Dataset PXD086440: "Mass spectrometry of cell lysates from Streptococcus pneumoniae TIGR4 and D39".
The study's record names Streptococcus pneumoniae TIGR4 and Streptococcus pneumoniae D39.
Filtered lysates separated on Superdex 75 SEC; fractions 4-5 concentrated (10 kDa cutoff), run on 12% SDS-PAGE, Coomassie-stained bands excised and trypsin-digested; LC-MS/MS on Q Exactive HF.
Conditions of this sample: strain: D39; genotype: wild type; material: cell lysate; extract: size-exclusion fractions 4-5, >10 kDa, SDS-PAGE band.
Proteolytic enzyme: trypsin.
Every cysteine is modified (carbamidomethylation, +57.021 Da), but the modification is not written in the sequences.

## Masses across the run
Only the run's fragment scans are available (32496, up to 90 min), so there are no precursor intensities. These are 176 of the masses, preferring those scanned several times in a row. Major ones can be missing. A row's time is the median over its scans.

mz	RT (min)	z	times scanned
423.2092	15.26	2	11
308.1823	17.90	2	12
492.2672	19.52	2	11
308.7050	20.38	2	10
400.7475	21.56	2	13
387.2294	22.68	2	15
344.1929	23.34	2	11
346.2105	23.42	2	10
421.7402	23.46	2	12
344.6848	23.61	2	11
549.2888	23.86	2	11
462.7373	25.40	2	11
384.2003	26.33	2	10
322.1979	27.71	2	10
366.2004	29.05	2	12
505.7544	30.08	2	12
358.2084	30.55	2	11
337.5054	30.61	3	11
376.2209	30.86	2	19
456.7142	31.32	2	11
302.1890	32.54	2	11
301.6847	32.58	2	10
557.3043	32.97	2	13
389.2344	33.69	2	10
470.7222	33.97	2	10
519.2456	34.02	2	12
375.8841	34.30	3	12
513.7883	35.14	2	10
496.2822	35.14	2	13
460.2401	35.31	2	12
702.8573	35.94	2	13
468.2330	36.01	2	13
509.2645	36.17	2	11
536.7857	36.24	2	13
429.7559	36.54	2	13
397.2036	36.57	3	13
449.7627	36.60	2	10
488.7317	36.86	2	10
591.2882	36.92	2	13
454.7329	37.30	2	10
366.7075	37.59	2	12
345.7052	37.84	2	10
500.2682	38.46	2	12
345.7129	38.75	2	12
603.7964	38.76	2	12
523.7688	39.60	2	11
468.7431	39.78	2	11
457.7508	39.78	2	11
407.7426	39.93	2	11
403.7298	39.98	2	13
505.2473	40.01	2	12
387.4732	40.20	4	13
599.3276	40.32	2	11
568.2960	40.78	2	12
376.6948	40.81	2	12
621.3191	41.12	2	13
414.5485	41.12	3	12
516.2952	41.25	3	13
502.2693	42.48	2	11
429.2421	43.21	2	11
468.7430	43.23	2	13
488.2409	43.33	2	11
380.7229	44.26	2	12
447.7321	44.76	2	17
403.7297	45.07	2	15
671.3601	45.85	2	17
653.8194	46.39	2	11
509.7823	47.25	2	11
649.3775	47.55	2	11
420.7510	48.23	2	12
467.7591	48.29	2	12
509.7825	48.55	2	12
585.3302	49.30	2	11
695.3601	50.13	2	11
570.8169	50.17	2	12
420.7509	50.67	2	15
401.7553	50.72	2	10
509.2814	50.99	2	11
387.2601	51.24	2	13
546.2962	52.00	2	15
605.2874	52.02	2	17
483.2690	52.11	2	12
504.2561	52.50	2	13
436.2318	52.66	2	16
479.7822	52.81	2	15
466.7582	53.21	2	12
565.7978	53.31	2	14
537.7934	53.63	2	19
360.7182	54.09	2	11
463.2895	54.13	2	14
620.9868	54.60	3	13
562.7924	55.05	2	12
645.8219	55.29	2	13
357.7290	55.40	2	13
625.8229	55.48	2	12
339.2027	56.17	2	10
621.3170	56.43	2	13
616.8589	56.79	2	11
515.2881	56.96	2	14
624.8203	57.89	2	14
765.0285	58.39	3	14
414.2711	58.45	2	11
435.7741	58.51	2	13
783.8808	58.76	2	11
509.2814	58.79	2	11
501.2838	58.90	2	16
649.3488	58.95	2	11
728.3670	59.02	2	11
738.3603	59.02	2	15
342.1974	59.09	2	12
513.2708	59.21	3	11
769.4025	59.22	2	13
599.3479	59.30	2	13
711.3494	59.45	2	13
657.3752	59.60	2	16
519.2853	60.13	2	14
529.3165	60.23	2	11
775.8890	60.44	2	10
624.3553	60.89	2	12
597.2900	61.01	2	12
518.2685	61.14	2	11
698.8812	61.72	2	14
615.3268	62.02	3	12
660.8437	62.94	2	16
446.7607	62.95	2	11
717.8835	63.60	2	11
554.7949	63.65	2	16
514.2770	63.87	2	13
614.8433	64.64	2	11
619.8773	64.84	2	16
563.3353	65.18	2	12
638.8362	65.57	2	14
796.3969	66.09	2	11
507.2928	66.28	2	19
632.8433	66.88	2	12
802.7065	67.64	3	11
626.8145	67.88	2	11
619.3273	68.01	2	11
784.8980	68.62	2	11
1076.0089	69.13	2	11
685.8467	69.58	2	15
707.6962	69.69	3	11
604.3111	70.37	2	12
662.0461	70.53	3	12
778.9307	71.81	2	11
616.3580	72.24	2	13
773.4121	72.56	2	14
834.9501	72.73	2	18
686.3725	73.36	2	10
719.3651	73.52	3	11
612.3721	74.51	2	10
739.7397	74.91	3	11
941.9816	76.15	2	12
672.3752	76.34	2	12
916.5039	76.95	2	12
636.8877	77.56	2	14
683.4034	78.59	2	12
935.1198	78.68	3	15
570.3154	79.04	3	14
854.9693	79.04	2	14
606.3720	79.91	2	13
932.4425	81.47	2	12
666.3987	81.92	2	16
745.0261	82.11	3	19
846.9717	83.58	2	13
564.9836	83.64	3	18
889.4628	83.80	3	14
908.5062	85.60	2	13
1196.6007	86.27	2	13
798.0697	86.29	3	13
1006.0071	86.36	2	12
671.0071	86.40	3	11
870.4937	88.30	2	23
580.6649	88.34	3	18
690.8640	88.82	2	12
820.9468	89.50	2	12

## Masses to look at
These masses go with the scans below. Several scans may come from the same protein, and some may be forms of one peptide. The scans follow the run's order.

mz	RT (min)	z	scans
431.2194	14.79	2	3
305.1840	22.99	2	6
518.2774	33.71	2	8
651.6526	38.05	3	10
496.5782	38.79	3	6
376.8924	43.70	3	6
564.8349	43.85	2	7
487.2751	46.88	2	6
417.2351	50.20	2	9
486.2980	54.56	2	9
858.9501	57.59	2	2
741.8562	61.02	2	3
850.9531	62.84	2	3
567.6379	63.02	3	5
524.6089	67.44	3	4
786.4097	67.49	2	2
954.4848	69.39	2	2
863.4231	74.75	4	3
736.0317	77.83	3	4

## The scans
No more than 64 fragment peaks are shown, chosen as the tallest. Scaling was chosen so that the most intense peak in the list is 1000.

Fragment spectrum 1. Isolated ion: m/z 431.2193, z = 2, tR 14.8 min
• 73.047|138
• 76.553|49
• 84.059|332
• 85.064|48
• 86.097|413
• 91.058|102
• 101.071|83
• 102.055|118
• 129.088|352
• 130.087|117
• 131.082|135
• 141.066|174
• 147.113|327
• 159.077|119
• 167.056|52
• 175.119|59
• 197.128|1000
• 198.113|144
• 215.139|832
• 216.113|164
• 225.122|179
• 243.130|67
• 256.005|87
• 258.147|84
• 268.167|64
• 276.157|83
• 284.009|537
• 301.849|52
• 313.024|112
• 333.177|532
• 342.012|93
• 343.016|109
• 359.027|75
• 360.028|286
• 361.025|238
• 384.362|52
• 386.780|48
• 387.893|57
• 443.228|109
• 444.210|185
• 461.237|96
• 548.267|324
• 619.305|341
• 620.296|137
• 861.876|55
Annotated peaks:
- y1, 147.113
- y2, 276.157
- y3, 333.177
- y4, 461.237
- y5, 548.267
- y6, 619.305
- y1-NH3, 130.087
- y2-H2O, 258.147
- y4-H2O, 443.228
- y4-NH3, 444.210
- b2-H2O, 225.122
- a1, 102.055
- a2, 215.139
- internal AS-CO, 131.082
- internal AS-H2O, 141.066
- internal AS, 159.077
- immonium L/I, 86.097
- immonium Q, 101.071
Likeliest peptide: ELASQGEK
Estimated confidence: firm
From: Probable transketolase (tkt, P22976)

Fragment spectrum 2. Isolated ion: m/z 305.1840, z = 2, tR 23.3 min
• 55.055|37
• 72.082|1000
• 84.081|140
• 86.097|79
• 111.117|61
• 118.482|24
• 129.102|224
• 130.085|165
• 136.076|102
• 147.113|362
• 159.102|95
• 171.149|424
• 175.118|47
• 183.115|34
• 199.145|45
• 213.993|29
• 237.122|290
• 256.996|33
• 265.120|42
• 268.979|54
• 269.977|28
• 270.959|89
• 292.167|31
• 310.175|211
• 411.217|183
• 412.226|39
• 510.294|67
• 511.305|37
Annotated peaks: -
Likeliest peptide: unidentified

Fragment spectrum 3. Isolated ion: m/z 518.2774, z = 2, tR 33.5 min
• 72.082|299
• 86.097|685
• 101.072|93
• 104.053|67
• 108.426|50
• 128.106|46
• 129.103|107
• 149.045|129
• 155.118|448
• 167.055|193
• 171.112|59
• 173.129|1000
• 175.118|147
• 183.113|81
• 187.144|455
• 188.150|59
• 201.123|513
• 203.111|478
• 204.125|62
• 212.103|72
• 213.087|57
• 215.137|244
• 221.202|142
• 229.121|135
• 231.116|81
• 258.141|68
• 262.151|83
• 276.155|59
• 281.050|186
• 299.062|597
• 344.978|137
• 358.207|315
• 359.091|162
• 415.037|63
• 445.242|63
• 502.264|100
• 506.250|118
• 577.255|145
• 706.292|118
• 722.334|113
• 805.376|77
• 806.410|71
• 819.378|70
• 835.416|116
Annotated peaks:
- y3, 358.207
- y4, 445.242
- y5, 502.264
- y7, 722.334
- y8, 835.416
- b2, 201.123
- y1-H2O, 129.103
- b2-H2O, 183.113
- a2, 173.129
- immonium V, 72.082
- immonium L/I, 86.097
Likeliest peptide: TVIGYGSPNK
Estimated confidence: firm
From: Probable transketolase (tkt, P22976)

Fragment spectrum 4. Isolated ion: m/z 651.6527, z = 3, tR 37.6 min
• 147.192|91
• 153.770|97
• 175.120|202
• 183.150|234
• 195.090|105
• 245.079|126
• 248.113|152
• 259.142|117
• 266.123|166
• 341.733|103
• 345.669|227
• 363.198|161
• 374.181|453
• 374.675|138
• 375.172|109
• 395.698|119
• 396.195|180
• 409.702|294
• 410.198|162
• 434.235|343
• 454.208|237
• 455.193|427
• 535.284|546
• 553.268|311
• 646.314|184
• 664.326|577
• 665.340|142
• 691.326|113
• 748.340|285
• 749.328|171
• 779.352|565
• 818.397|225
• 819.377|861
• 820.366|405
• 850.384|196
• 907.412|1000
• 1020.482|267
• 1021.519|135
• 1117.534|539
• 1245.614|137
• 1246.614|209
Annotated peaks:
- y1, 175.120
- y3, 363.198
- y4, 434.235
- y5, 535.284
- y6, 664.326
- y7, 779.352
- y8, 850.384
- y9, 907.412
- y9 2+, 454.208
- y10, 1020.482
- y11, 1117.534
- y13, 1245.614
- y6-H2O, 646.314
- b5-NH3, 455.193
- b6-H2O, 553.268
- b7-NH3, 691.326
- b7-H2O 2+, 345.669
- b8-NH3, 748.340
- b8-H2O 2+, 374.181
- b8-NH3 2+, 374.675
- b9-H2O, 818.397
- b9-NH3, 819.377
- b9-H2O 2+, 409.702
- b9-NH3 2+, 410.198
- a3, 259.142
- internal HGA, 266.123
- y13 M+1, 1246.614
Likeliest peptide: QGTNAVHGAPLGADETASTR
Estimated confidence: firm
From: Probable transketolase (tkt, P22976)

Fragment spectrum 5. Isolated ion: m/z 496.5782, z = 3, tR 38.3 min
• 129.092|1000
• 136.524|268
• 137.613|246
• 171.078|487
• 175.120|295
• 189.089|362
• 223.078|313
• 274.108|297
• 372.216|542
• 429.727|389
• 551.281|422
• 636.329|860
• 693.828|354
Annotated peaks:
- y1, 175.120
- y6 2+, 372.216
- y7 2+, 429.727
- y9 2+, 551.281
- y11 2+, 636.329
- y12 2+, 693.828
- b3, 274.108
- a2, 189.089
Likeliest peptide: TDGLQDDANRLNR
Estimated confidence: firm
From: Probable transketolase (tkt, P22976)

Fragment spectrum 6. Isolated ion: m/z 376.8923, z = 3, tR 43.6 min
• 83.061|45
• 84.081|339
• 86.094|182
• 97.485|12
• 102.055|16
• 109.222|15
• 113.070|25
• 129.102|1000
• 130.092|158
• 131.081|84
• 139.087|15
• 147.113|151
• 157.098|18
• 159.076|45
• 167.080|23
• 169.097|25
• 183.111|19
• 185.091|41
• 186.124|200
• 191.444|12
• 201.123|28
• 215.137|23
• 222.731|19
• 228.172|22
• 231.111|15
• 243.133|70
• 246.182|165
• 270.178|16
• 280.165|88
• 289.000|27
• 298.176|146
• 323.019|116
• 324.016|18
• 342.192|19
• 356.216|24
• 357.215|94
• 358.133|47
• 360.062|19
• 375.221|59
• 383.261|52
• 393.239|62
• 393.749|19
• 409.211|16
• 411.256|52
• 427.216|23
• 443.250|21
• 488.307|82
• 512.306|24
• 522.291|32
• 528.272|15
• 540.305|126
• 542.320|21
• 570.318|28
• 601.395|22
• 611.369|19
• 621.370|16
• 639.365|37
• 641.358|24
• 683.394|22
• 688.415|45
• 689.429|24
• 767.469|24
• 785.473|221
Annotated peaks:
- y1, 147.113
- y2, 246.182
- y3, 375.221
- y4, 488.307
- y5, 601.395
- y6, 688.415
- y7, 785.473
- y7 2+, 393.239
- b2, 159.076
- b6, 528.272
- b7, 641.358
- y1-H2O, 129.102
- y2-H2O, 228.172
- y3-H2O, 357.215
- y7-H2O, 767.469
- a2, 131.081
- internal PSL-H2O, 280.165
- internal PSL, 298.176
- internal LIE, 356.216
- internal PSLI, 411.256
- internal SLIE, 443.250
- internal PSLIEV, 639.365
- immonium K-NH3, 84.081
- immonium L/I, 86.094
- immonium E, 102.055
Likeliest peptide: ASGKPSLIEVK
Estimated confidence: firm
From: Probable transketolase (tkt, P22976)

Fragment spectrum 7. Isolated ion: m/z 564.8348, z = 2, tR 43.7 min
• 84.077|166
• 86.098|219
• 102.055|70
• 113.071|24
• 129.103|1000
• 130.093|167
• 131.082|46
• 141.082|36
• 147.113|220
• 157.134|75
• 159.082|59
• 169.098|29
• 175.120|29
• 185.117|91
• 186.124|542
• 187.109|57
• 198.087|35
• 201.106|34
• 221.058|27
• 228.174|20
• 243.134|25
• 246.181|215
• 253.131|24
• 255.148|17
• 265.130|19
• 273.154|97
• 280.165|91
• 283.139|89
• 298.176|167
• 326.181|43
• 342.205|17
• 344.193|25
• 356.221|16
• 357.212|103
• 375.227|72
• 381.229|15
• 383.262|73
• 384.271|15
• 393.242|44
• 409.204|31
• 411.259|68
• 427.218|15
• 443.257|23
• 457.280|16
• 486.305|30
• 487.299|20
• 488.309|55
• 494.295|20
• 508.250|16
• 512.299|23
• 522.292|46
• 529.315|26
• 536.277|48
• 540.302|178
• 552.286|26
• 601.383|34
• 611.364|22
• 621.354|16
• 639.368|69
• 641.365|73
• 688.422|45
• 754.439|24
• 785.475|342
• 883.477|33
Same neutral mass as scan 6, in a different charge state and at about the same time. Shared peaks include that scan's y1, y2, y3, y4, y5, y6, y7 and y7 2+.
Annotated peaks:
- y1, 147.113
- y2, 246.181
- y3, 375.227
- y4, 488.309
- y5, 601.383
- y6, 688.422
- y7, 785.475
- y7 2+, 393.242
- y10 2+, 529.315
- b4, 344.193
- b7, 641.365
- b8, 754.439
- b9, 883.477
- y1-H2O, 129.103
- y3-H2O, 357.212
- b3-H2O, 198.087
- b4-H2O, 326.181
- a2, 131.082
- internal SGK, 273.154
- internal PSL-H2O, 280.165
- internal PSL, 298.176
- internal PSLI, 411.259
- internal PSLIE, 540.302
- internal PSLIEV, 639.368
- immonium L/I, 86.098
- immonium E, 102.055
Likeliest peptide: ASGKPSLIEVK
Estimated confidence: firm
From: Probable transketolase (tkt, P22976)

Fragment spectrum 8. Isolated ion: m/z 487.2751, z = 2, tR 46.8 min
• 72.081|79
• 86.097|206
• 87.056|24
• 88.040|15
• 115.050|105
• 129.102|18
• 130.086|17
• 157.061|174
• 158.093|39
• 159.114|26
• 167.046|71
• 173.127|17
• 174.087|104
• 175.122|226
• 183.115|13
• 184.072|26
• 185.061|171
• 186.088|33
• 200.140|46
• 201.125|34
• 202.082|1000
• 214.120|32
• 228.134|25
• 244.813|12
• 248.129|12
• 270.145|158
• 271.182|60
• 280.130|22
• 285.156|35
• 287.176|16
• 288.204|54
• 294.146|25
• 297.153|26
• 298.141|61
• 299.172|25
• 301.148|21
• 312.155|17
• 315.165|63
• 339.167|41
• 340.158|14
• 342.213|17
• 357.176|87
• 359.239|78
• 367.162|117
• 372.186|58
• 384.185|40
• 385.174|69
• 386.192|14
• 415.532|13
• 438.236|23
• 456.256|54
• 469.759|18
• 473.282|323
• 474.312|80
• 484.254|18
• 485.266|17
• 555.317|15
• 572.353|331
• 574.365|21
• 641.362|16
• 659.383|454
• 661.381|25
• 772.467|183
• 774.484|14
Annotated peaks:
- y1, 175.122
- y2, 288.204
- y3, 359.239
- y4, 473.282
- y5, 572.353
- y6, 659.383
- y7, 772.467
- b2, 202.082
- b3, 315.165
- y1-NH3, 158.093
- y3-NH3, 342.213
- y4-NH3, 456.256
- y5-NH3, 555.317
- b2-H2O, 184.072
- b3-H2O, 297.153
- b3-NH3, 298.141
- b4-H2O, 384.185
- b4-NH3, 385.174
- a2, 174.087
- a3, 287.176
- internal LS-CO, 173.127
- internal LS-H2O, 183.115
- internal NA, 186.088
- internal NL-CO, 200.140
- internal LS, 201.125
- internal VN, 214.120
- internal NL, 228.134
- internal VNA, 285.156
- internal NAI, 299.172
- internal SVN, 301.148
- internal SVNA, 372.186
- immonium V, 72.081
- immonium L/I, 86.097
- immonium N, 87.056
Likeliest peptide: SNLSVNAIR
Estimated confidence: firm
From: Probable transketolase (tkt, P22976)

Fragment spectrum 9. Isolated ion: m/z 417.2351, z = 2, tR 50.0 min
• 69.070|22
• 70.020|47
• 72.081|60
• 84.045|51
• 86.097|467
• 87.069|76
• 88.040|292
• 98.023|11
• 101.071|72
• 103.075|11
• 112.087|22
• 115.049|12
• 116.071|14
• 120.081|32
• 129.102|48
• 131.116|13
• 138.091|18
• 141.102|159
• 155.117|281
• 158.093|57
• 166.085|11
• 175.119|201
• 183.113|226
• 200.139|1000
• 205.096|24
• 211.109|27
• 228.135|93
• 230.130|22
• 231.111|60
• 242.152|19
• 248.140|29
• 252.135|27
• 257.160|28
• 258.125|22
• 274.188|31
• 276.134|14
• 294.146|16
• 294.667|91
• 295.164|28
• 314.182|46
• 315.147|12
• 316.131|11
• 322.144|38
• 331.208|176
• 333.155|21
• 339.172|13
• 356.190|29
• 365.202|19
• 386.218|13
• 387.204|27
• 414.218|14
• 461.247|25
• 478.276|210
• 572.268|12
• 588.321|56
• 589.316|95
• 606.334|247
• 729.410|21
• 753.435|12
Annotated peaks:
- y1, 175.119
- y2, 274.188
- y3, 331.208
- y4, 478.276
- y5, 606.334
- b2, 228.135
- b3, 356.190
- y1-NH3, 158.093
- y2-NH3, 257.160
- y3-NH3, 314.182
- y4-NH3, 461.247
- y5-NH3, 589.316
- y5-NH3 2+, 295.164
- b2-NH3, 211.109
- b3-NH3, 339.172
- a2, 200.139
- internal FG, 205.096
- internal IQ, 242.152
- internal QF-CO, 248.140
- internal QF, 276.134
- internal QFG, 333.155
- immonium V, 72.081
- immonium Q-NH3, 84.045
- immonium L/I, 86.097
- immonium Q, 101.071
- immonium R-NH3, 112.087
- immonium F, 120.081
Likeliest peptide: NIQFGVR
Estimated confidence: firm
From: Probable transketolase (tkt, P22976)

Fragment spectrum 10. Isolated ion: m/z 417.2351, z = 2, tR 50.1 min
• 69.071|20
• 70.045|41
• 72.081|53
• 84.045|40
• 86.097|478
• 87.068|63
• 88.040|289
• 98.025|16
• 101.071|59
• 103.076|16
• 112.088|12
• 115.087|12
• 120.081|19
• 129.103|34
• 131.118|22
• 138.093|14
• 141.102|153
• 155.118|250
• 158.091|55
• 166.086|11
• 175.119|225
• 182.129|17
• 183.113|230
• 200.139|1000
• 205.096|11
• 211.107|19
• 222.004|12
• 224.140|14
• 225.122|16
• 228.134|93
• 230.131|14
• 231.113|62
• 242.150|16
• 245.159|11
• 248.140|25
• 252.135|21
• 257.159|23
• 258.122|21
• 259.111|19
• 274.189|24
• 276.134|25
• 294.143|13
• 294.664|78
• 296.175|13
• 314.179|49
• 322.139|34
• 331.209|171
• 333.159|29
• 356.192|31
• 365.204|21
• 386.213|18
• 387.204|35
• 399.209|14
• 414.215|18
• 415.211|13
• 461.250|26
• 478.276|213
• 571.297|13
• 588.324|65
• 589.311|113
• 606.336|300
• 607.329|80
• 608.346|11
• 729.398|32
The same precursor as scan 9 and at about the same time. Recurring here: scan 9's b2, b3, y1, y2, y3, y4 and y5.
Annotated peaks:
- y1, 175.119
- y2, 274.189
- y3, 331.209
- y4, 478.276
- y5, 606.336
- b2, 228.134
- b3, 356.192
- y1-NH3, 158.091
- y2-NH3, 257.159
- y3-NH3, 314.179
- y4-NH3, 461.250
- y5-NH3, 589.311
- b2-NH3, 211.107
- a2, 200.139
- internal FG, 205.096
- internal IQ, 242.150
- internal QF-CO, 248.140
- internal QF, 276.134
- immonium V, 72.081
- immonium Q-NH3, 84.045
- immonium L/I, 86.097
- immonium Q, 101.071
- immonium R-NH3, 112.088
- immonium F, 120.081
Likeliest peptide: NIQFGVR
Estimated confidence: firm
From: Probable transketolase (tkt, P22976)

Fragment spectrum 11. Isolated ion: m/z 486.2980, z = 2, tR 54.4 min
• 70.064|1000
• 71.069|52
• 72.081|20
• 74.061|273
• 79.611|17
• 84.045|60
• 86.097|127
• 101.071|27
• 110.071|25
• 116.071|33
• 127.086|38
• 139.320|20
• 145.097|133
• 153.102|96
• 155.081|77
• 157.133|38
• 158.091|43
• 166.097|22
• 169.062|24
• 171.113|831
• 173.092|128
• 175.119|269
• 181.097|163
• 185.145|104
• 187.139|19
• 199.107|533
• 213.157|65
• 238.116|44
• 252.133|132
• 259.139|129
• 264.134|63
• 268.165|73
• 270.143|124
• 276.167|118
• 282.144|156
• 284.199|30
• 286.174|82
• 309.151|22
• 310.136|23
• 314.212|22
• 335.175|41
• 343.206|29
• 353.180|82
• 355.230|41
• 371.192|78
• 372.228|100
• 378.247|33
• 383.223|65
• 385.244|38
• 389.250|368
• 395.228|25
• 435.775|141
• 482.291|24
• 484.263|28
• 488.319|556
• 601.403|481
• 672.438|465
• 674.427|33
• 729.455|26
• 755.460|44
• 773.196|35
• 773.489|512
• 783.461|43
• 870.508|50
Annotated peaks:
- y1, 175.119
- y2, 276.167
- y3, 389.250
- y4, 488.319
- y5, 601.403
- y6, 672.438
- y7, 773.489
- y8 2+, 435.775
- b2, 199.107
- b4, 371.192
- y1-NH3, 158.091
- y2-NH3, 259.139
- y3-NH3, 372.228
- b2-H2O, 181.097
- b3-H2O, 282.144
- b4-H2O, 353.180
- a1, 74.061
- a2, 171.113
- internal TA-CO, 145.097
- internal TA-H2O, 155.081
- internal TA, 173.092
- internal PTA-H2O, 252.133
- internal TAL-H2O, 268.165
- internal PTA, 270.143
- internal ALV, 284.199
- internal TAL, 286.174
- internal TALV, 385.244
- immonium P, 70.064
- immonium V, 72.081
- immonium L/I, 86.097
- immonium P M+1, 71.069
Likeliest peptide: TPTALVLTR
Estimated confidence: firm
From: Probable transketolase (tkt, P22976)

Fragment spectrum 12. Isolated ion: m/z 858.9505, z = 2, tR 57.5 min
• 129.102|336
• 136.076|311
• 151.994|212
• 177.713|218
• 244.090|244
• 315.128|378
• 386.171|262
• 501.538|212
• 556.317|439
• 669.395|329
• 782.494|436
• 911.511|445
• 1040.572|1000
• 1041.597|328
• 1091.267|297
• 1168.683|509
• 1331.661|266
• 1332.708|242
Annotated peaks:
- y5, 556.317
- y6, 669.395
- y7, 782.494
- y9, 1040.572
- y10, 1168.683
- b2, 244.090
- b3, 315.128
- b4, 386.171
- immonium Y, 136.076
Likeliest peptide: QDAAYKEEILPNAVR
Estimated confidence: firm
From: Probable transketolase (tkt, P22976)

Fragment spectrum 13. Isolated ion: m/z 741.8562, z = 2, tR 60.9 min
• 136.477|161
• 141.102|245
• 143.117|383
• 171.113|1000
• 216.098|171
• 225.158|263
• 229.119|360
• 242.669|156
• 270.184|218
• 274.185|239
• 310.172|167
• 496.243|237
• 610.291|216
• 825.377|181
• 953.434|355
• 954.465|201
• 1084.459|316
Annotated peaks:
- y2, 310.172
- y3, 496.243
- y4, 610.291
- y6, 825.377
- y8, 953.434
- y9, 1084.459
- b2, 171.113
- a2, 143.117
Likeliest peptide: VAVEMGASQNWYK
Estimated confidence: firm
From: Probable transketolase (tkt, P22976)

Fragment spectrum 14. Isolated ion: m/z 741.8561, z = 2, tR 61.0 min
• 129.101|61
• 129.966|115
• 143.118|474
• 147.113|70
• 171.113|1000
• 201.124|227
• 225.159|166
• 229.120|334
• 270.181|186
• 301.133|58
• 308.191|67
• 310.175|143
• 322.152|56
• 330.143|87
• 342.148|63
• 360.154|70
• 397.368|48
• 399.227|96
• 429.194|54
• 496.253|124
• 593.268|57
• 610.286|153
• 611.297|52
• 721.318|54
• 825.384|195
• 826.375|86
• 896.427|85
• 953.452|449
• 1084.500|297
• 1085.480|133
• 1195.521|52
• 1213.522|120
Same precursor as scan 13 and at about the same time. The peaks in common include scan 13's b2, y2, y3, y4, y6 and y8.
Annotated peaks:
- y1, 147.113
- y2, 310.175
- y3, 496.253
- y4, 610.286
- y6, 825.384
- y7, 896.427
- y8, 953.452
- y9, 1084.500
- y10, 1213.522
- b2, 171.113
- b3, 270.181
- b4, 399.227
- y1-H2O, 129.101
- y4-NH3, 593.268
- y5-NH3, 721.318
- y10-H2O, 1195.521
- a2, 143.118
- internal VE-CO, 201.124
- internal VE, 229.120
- internal SQN, 330.143
Likeliest peptide: VAVEMGASQNWYK
Estimated confidence: firm
From: Probable transketolase (tkt, P22976)

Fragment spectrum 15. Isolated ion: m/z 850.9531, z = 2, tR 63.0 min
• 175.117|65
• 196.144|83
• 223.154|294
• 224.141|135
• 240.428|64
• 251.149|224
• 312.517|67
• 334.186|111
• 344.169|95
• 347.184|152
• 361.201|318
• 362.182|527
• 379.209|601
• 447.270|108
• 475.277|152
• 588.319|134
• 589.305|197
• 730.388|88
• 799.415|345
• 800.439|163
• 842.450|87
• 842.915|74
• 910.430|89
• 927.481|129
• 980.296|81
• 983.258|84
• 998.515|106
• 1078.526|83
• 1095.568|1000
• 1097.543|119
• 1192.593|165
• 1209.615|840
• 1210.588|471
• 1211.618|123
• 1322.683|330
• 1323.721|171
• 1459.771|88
Annotated peaks:
- y1, 175.117
- y4, 588.319
- y6, 799.415
- y7, 927.481
- y8, 998.515
- y9, 1095.568
- y10, 1209.615
- y11, 1322.683
- y12, 1459.771
- y12 2+, 730.388
- b3, 379.209
- y9-NH3, 1078.526
- y10-NH3, 1192.593
- b2-H2O, 224.141
- b3-H2O, 361.201
- b3-NH3, 362.182
- b5-NH3, 589.305
- precursor-NH3 2+, 842.450
- internal LH-CO, 223.154
- internal LH, 251.149
Likeliest peptide: QLHINPAQPNWINR
Estimated confidence: firm
From: Probable transketolase (tkt, P22976)

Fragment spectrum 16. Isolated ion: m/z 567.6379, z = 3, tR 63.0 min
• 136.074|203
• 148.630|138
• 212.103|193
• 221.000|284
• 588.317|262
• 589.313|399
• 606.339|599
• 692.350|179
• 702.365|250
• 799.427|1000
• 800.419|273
Annotated peaks:
- y4, 588.317
- y5, 702.365
- y6, 799.427
- b5, 606.339
- b5-NH3, 589.313
- internal NP, 212.103
Likeliest peptide: QLHINPAQPNWINR
Estimated confidence: good
From: Probable transketolase (tkt, P22976)

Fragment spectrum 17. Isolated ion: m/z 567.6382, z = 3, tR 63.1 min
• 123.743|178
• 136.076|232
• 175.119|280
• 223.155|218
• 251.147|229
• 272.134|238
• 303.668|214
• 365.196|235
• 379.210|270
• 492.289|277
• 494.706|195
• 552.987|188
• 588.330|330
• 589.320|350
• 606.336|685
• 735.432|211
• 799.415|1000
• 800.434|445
Same precursor as scan 16 and at about the same time. Recurring here: scan 16's b5, y4 and y6.
Annotated peaks:
- y1, 175.119
- y4, 588.330
- y6, 799.415
- b3, 379.210
- b4, 492.289
- b5, 606.336
- b5 2+, 303.668
- y2-NH3, 272.134
- b5-NH3, 589.320
Likeliest peptide: QLHINPAQPNWINR
Estimated confidence: good
From: Probable transketolase (tkt, P22976)

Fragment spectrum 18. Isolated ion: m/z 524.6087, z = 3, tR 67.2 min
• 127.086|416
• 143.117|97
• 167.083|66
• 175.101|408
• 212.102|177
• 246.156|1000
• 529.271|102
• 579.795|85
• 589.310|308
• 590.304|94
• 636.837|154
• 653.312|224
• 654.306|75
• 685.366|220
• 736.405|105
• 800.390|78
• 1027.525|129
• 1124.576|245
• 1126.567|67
Annotated peaks:
- y2, 246.156
- y5, 529.271
- y6, 685.366
- y11 2+, 636.837
- y9-H2O, 1027.525
Likeliest peptide: AMPNLNVFRPADAR
Estimated confidence: good
From: Probable transketolase (tkt, P22976)

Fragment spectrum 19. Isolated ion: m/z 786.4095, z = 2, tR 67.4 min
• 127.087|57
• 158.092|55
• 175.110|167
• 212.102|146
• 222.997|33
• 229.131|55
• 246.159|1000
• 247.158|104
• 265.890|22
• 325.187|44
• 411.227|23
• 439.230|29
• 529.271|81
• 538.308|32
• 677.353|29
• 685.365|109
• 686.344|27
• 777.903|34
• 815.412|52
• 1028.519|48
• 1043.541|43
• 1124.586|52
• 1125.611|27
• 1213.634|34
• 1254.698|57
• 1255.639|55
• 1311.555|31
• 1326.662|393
The same neutral mass as scan 18, at another charge and at about the same time. Shared peaks include that scan's y2, y5 and y6.
Annotated peaks:
- y2, 246.159
- y5, 529.271
- y6, 685.365
- b9, 1043.541
- b12, 1326.662
- y1-NH3, 158.092
- y2-NH3, 229.131
- y7-NH3, 815.412
- y9-NH3, 1028.519
- y11-NH3, 1255.639
- precursor-NH3 2+, 777.903
- internal PN, 212.102
- internal PNL, 325.187
- internal PNLN, 439.230
Likeliest peptide: AMPNLNVFRPADAR
Estimated confidence: tentative
From: Probable transketolase (tkt, P22976), if the peptide is right

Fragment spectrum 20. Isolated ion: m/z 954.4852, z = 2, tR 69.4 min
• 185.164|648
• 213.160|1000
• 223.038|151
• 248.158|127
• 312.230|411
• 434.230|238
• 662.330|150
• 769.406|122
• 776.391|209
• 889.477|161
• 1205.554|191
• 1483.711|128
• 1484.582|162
Annotated peaks:
- y2, 248.158
- y4, 434.230
- y6, 662.330
- y7, 776.391
- y8, 889.477
- y11, 1205.554
- b2, 213.160
- b3, 312.230
- a2, 185.164
Likeliest peptide: LVVLYDSNDINLDGETK
Estimated confidence: firm
From: Probable transketolase (tkt, P22976)

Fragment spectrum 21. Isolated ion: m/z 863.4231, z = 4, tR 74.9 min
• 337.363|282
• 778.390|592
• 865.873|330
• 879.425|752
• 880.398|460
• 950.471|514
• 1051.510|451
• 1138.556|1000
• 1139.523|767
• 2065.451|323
Annotated peaks:
- y7, 778.390
- y8, 879.425
- y9, 950.471
- y10, 1051.510
- y11, 1138.556
Likeliest peptide: TPGHPEFGHTAGIDATTGPLGQGISTATGFAQAER
Estimated confidence: tentative
From: Probable transketolase (tkt, P22976), if the peptide is right

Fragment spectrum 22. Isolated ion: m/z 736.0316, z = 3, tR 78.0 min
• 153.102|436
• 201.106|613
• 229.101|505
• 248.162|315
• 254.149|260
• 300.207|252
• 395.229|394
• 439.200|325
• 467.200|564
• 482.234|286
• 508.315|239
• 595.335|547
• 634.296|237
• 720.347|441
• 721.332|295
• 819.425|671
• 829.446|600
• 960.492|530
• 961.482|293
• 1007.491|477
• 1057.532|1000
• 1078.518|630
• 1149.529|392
Annotated peaks:
- y2, 248.162
- y3, 395.229
- y4, 508.315
- y5, 595.335
- y7, 829.446
- y8, 960.492
- y9, 1057.532
- b5, 467.200
- b8, 720.347
- b9, 819.425
- b11, 1007.491
- b12, 1078.518
- b13, 1149.529
- internal PM-CO, 201.106
- internal PM, 229.101
- internal PGV, 254.149
Likeliest peptide: ANSGHPGVVMGAAPMAYSLFTK
Estimated confidence: firm
From: Probable transketolase (tkt, P22976)

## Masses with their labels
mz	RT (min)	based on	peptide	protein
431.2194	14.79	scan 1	ELASQGEK	tkt
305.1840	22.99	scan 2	unknown	-
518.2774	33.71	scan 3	TVIGYGSPNK	tkt
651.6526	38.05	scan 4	QGTNAVHGAPLGADETASTR	tkt
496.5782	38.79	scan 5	TDGLQDDANRLNR	tkt
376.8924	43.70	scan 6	ASGKPSLIEVK	tkt
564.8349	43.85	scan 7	ASGKPSLIEVK	tkt
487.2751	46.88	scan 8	SNLSVNAIR	tkt
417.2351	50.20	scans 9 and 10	NIQFGVR	tkt
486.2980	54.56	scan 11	TPTALVLTR	tkt
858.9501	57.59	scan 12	QDAAYKEEILPNAVR	tkt
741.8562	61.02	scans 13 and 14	VAVEMGASQNWYK	tkt
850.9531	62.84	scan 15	QLHINPAQPNWINR	tkt
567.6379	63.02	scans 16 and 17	QLHINPAQPNWINR	tkt
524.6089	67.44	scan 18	AMPNLNVFRPADAR	tkt
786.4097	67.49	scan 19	AMPNLNVFRPADAR (uncertain)	tkt, if the peptide is right
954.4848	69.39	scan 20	LVVLYDSNDINLDGETK	tkt
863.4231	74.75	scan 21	TPGHPEFGHTAGIDATTGPLGQGISTATGFAQAER (uncertain)	tkt, if the peptide is right
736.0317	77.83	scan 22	ANSGHPGVVMGAAPMAYSLFTK	tkt

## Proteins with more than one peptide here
- Scans 1, 3, 4, 5, 6, 7, 8, 9, 10, 11, 12, 13, 14, 15, 16, 17, 18, 20 and 22: 14 peptides of Probable transketolase (tkt, P22976). These scans cover residues 2-10, 20-55, 177-193, 232-272, 388-407, 481-494, 509-517, 565-572, 587-601 and 604-616 of its 658 residues. Scans 19 and 21 may belong here too.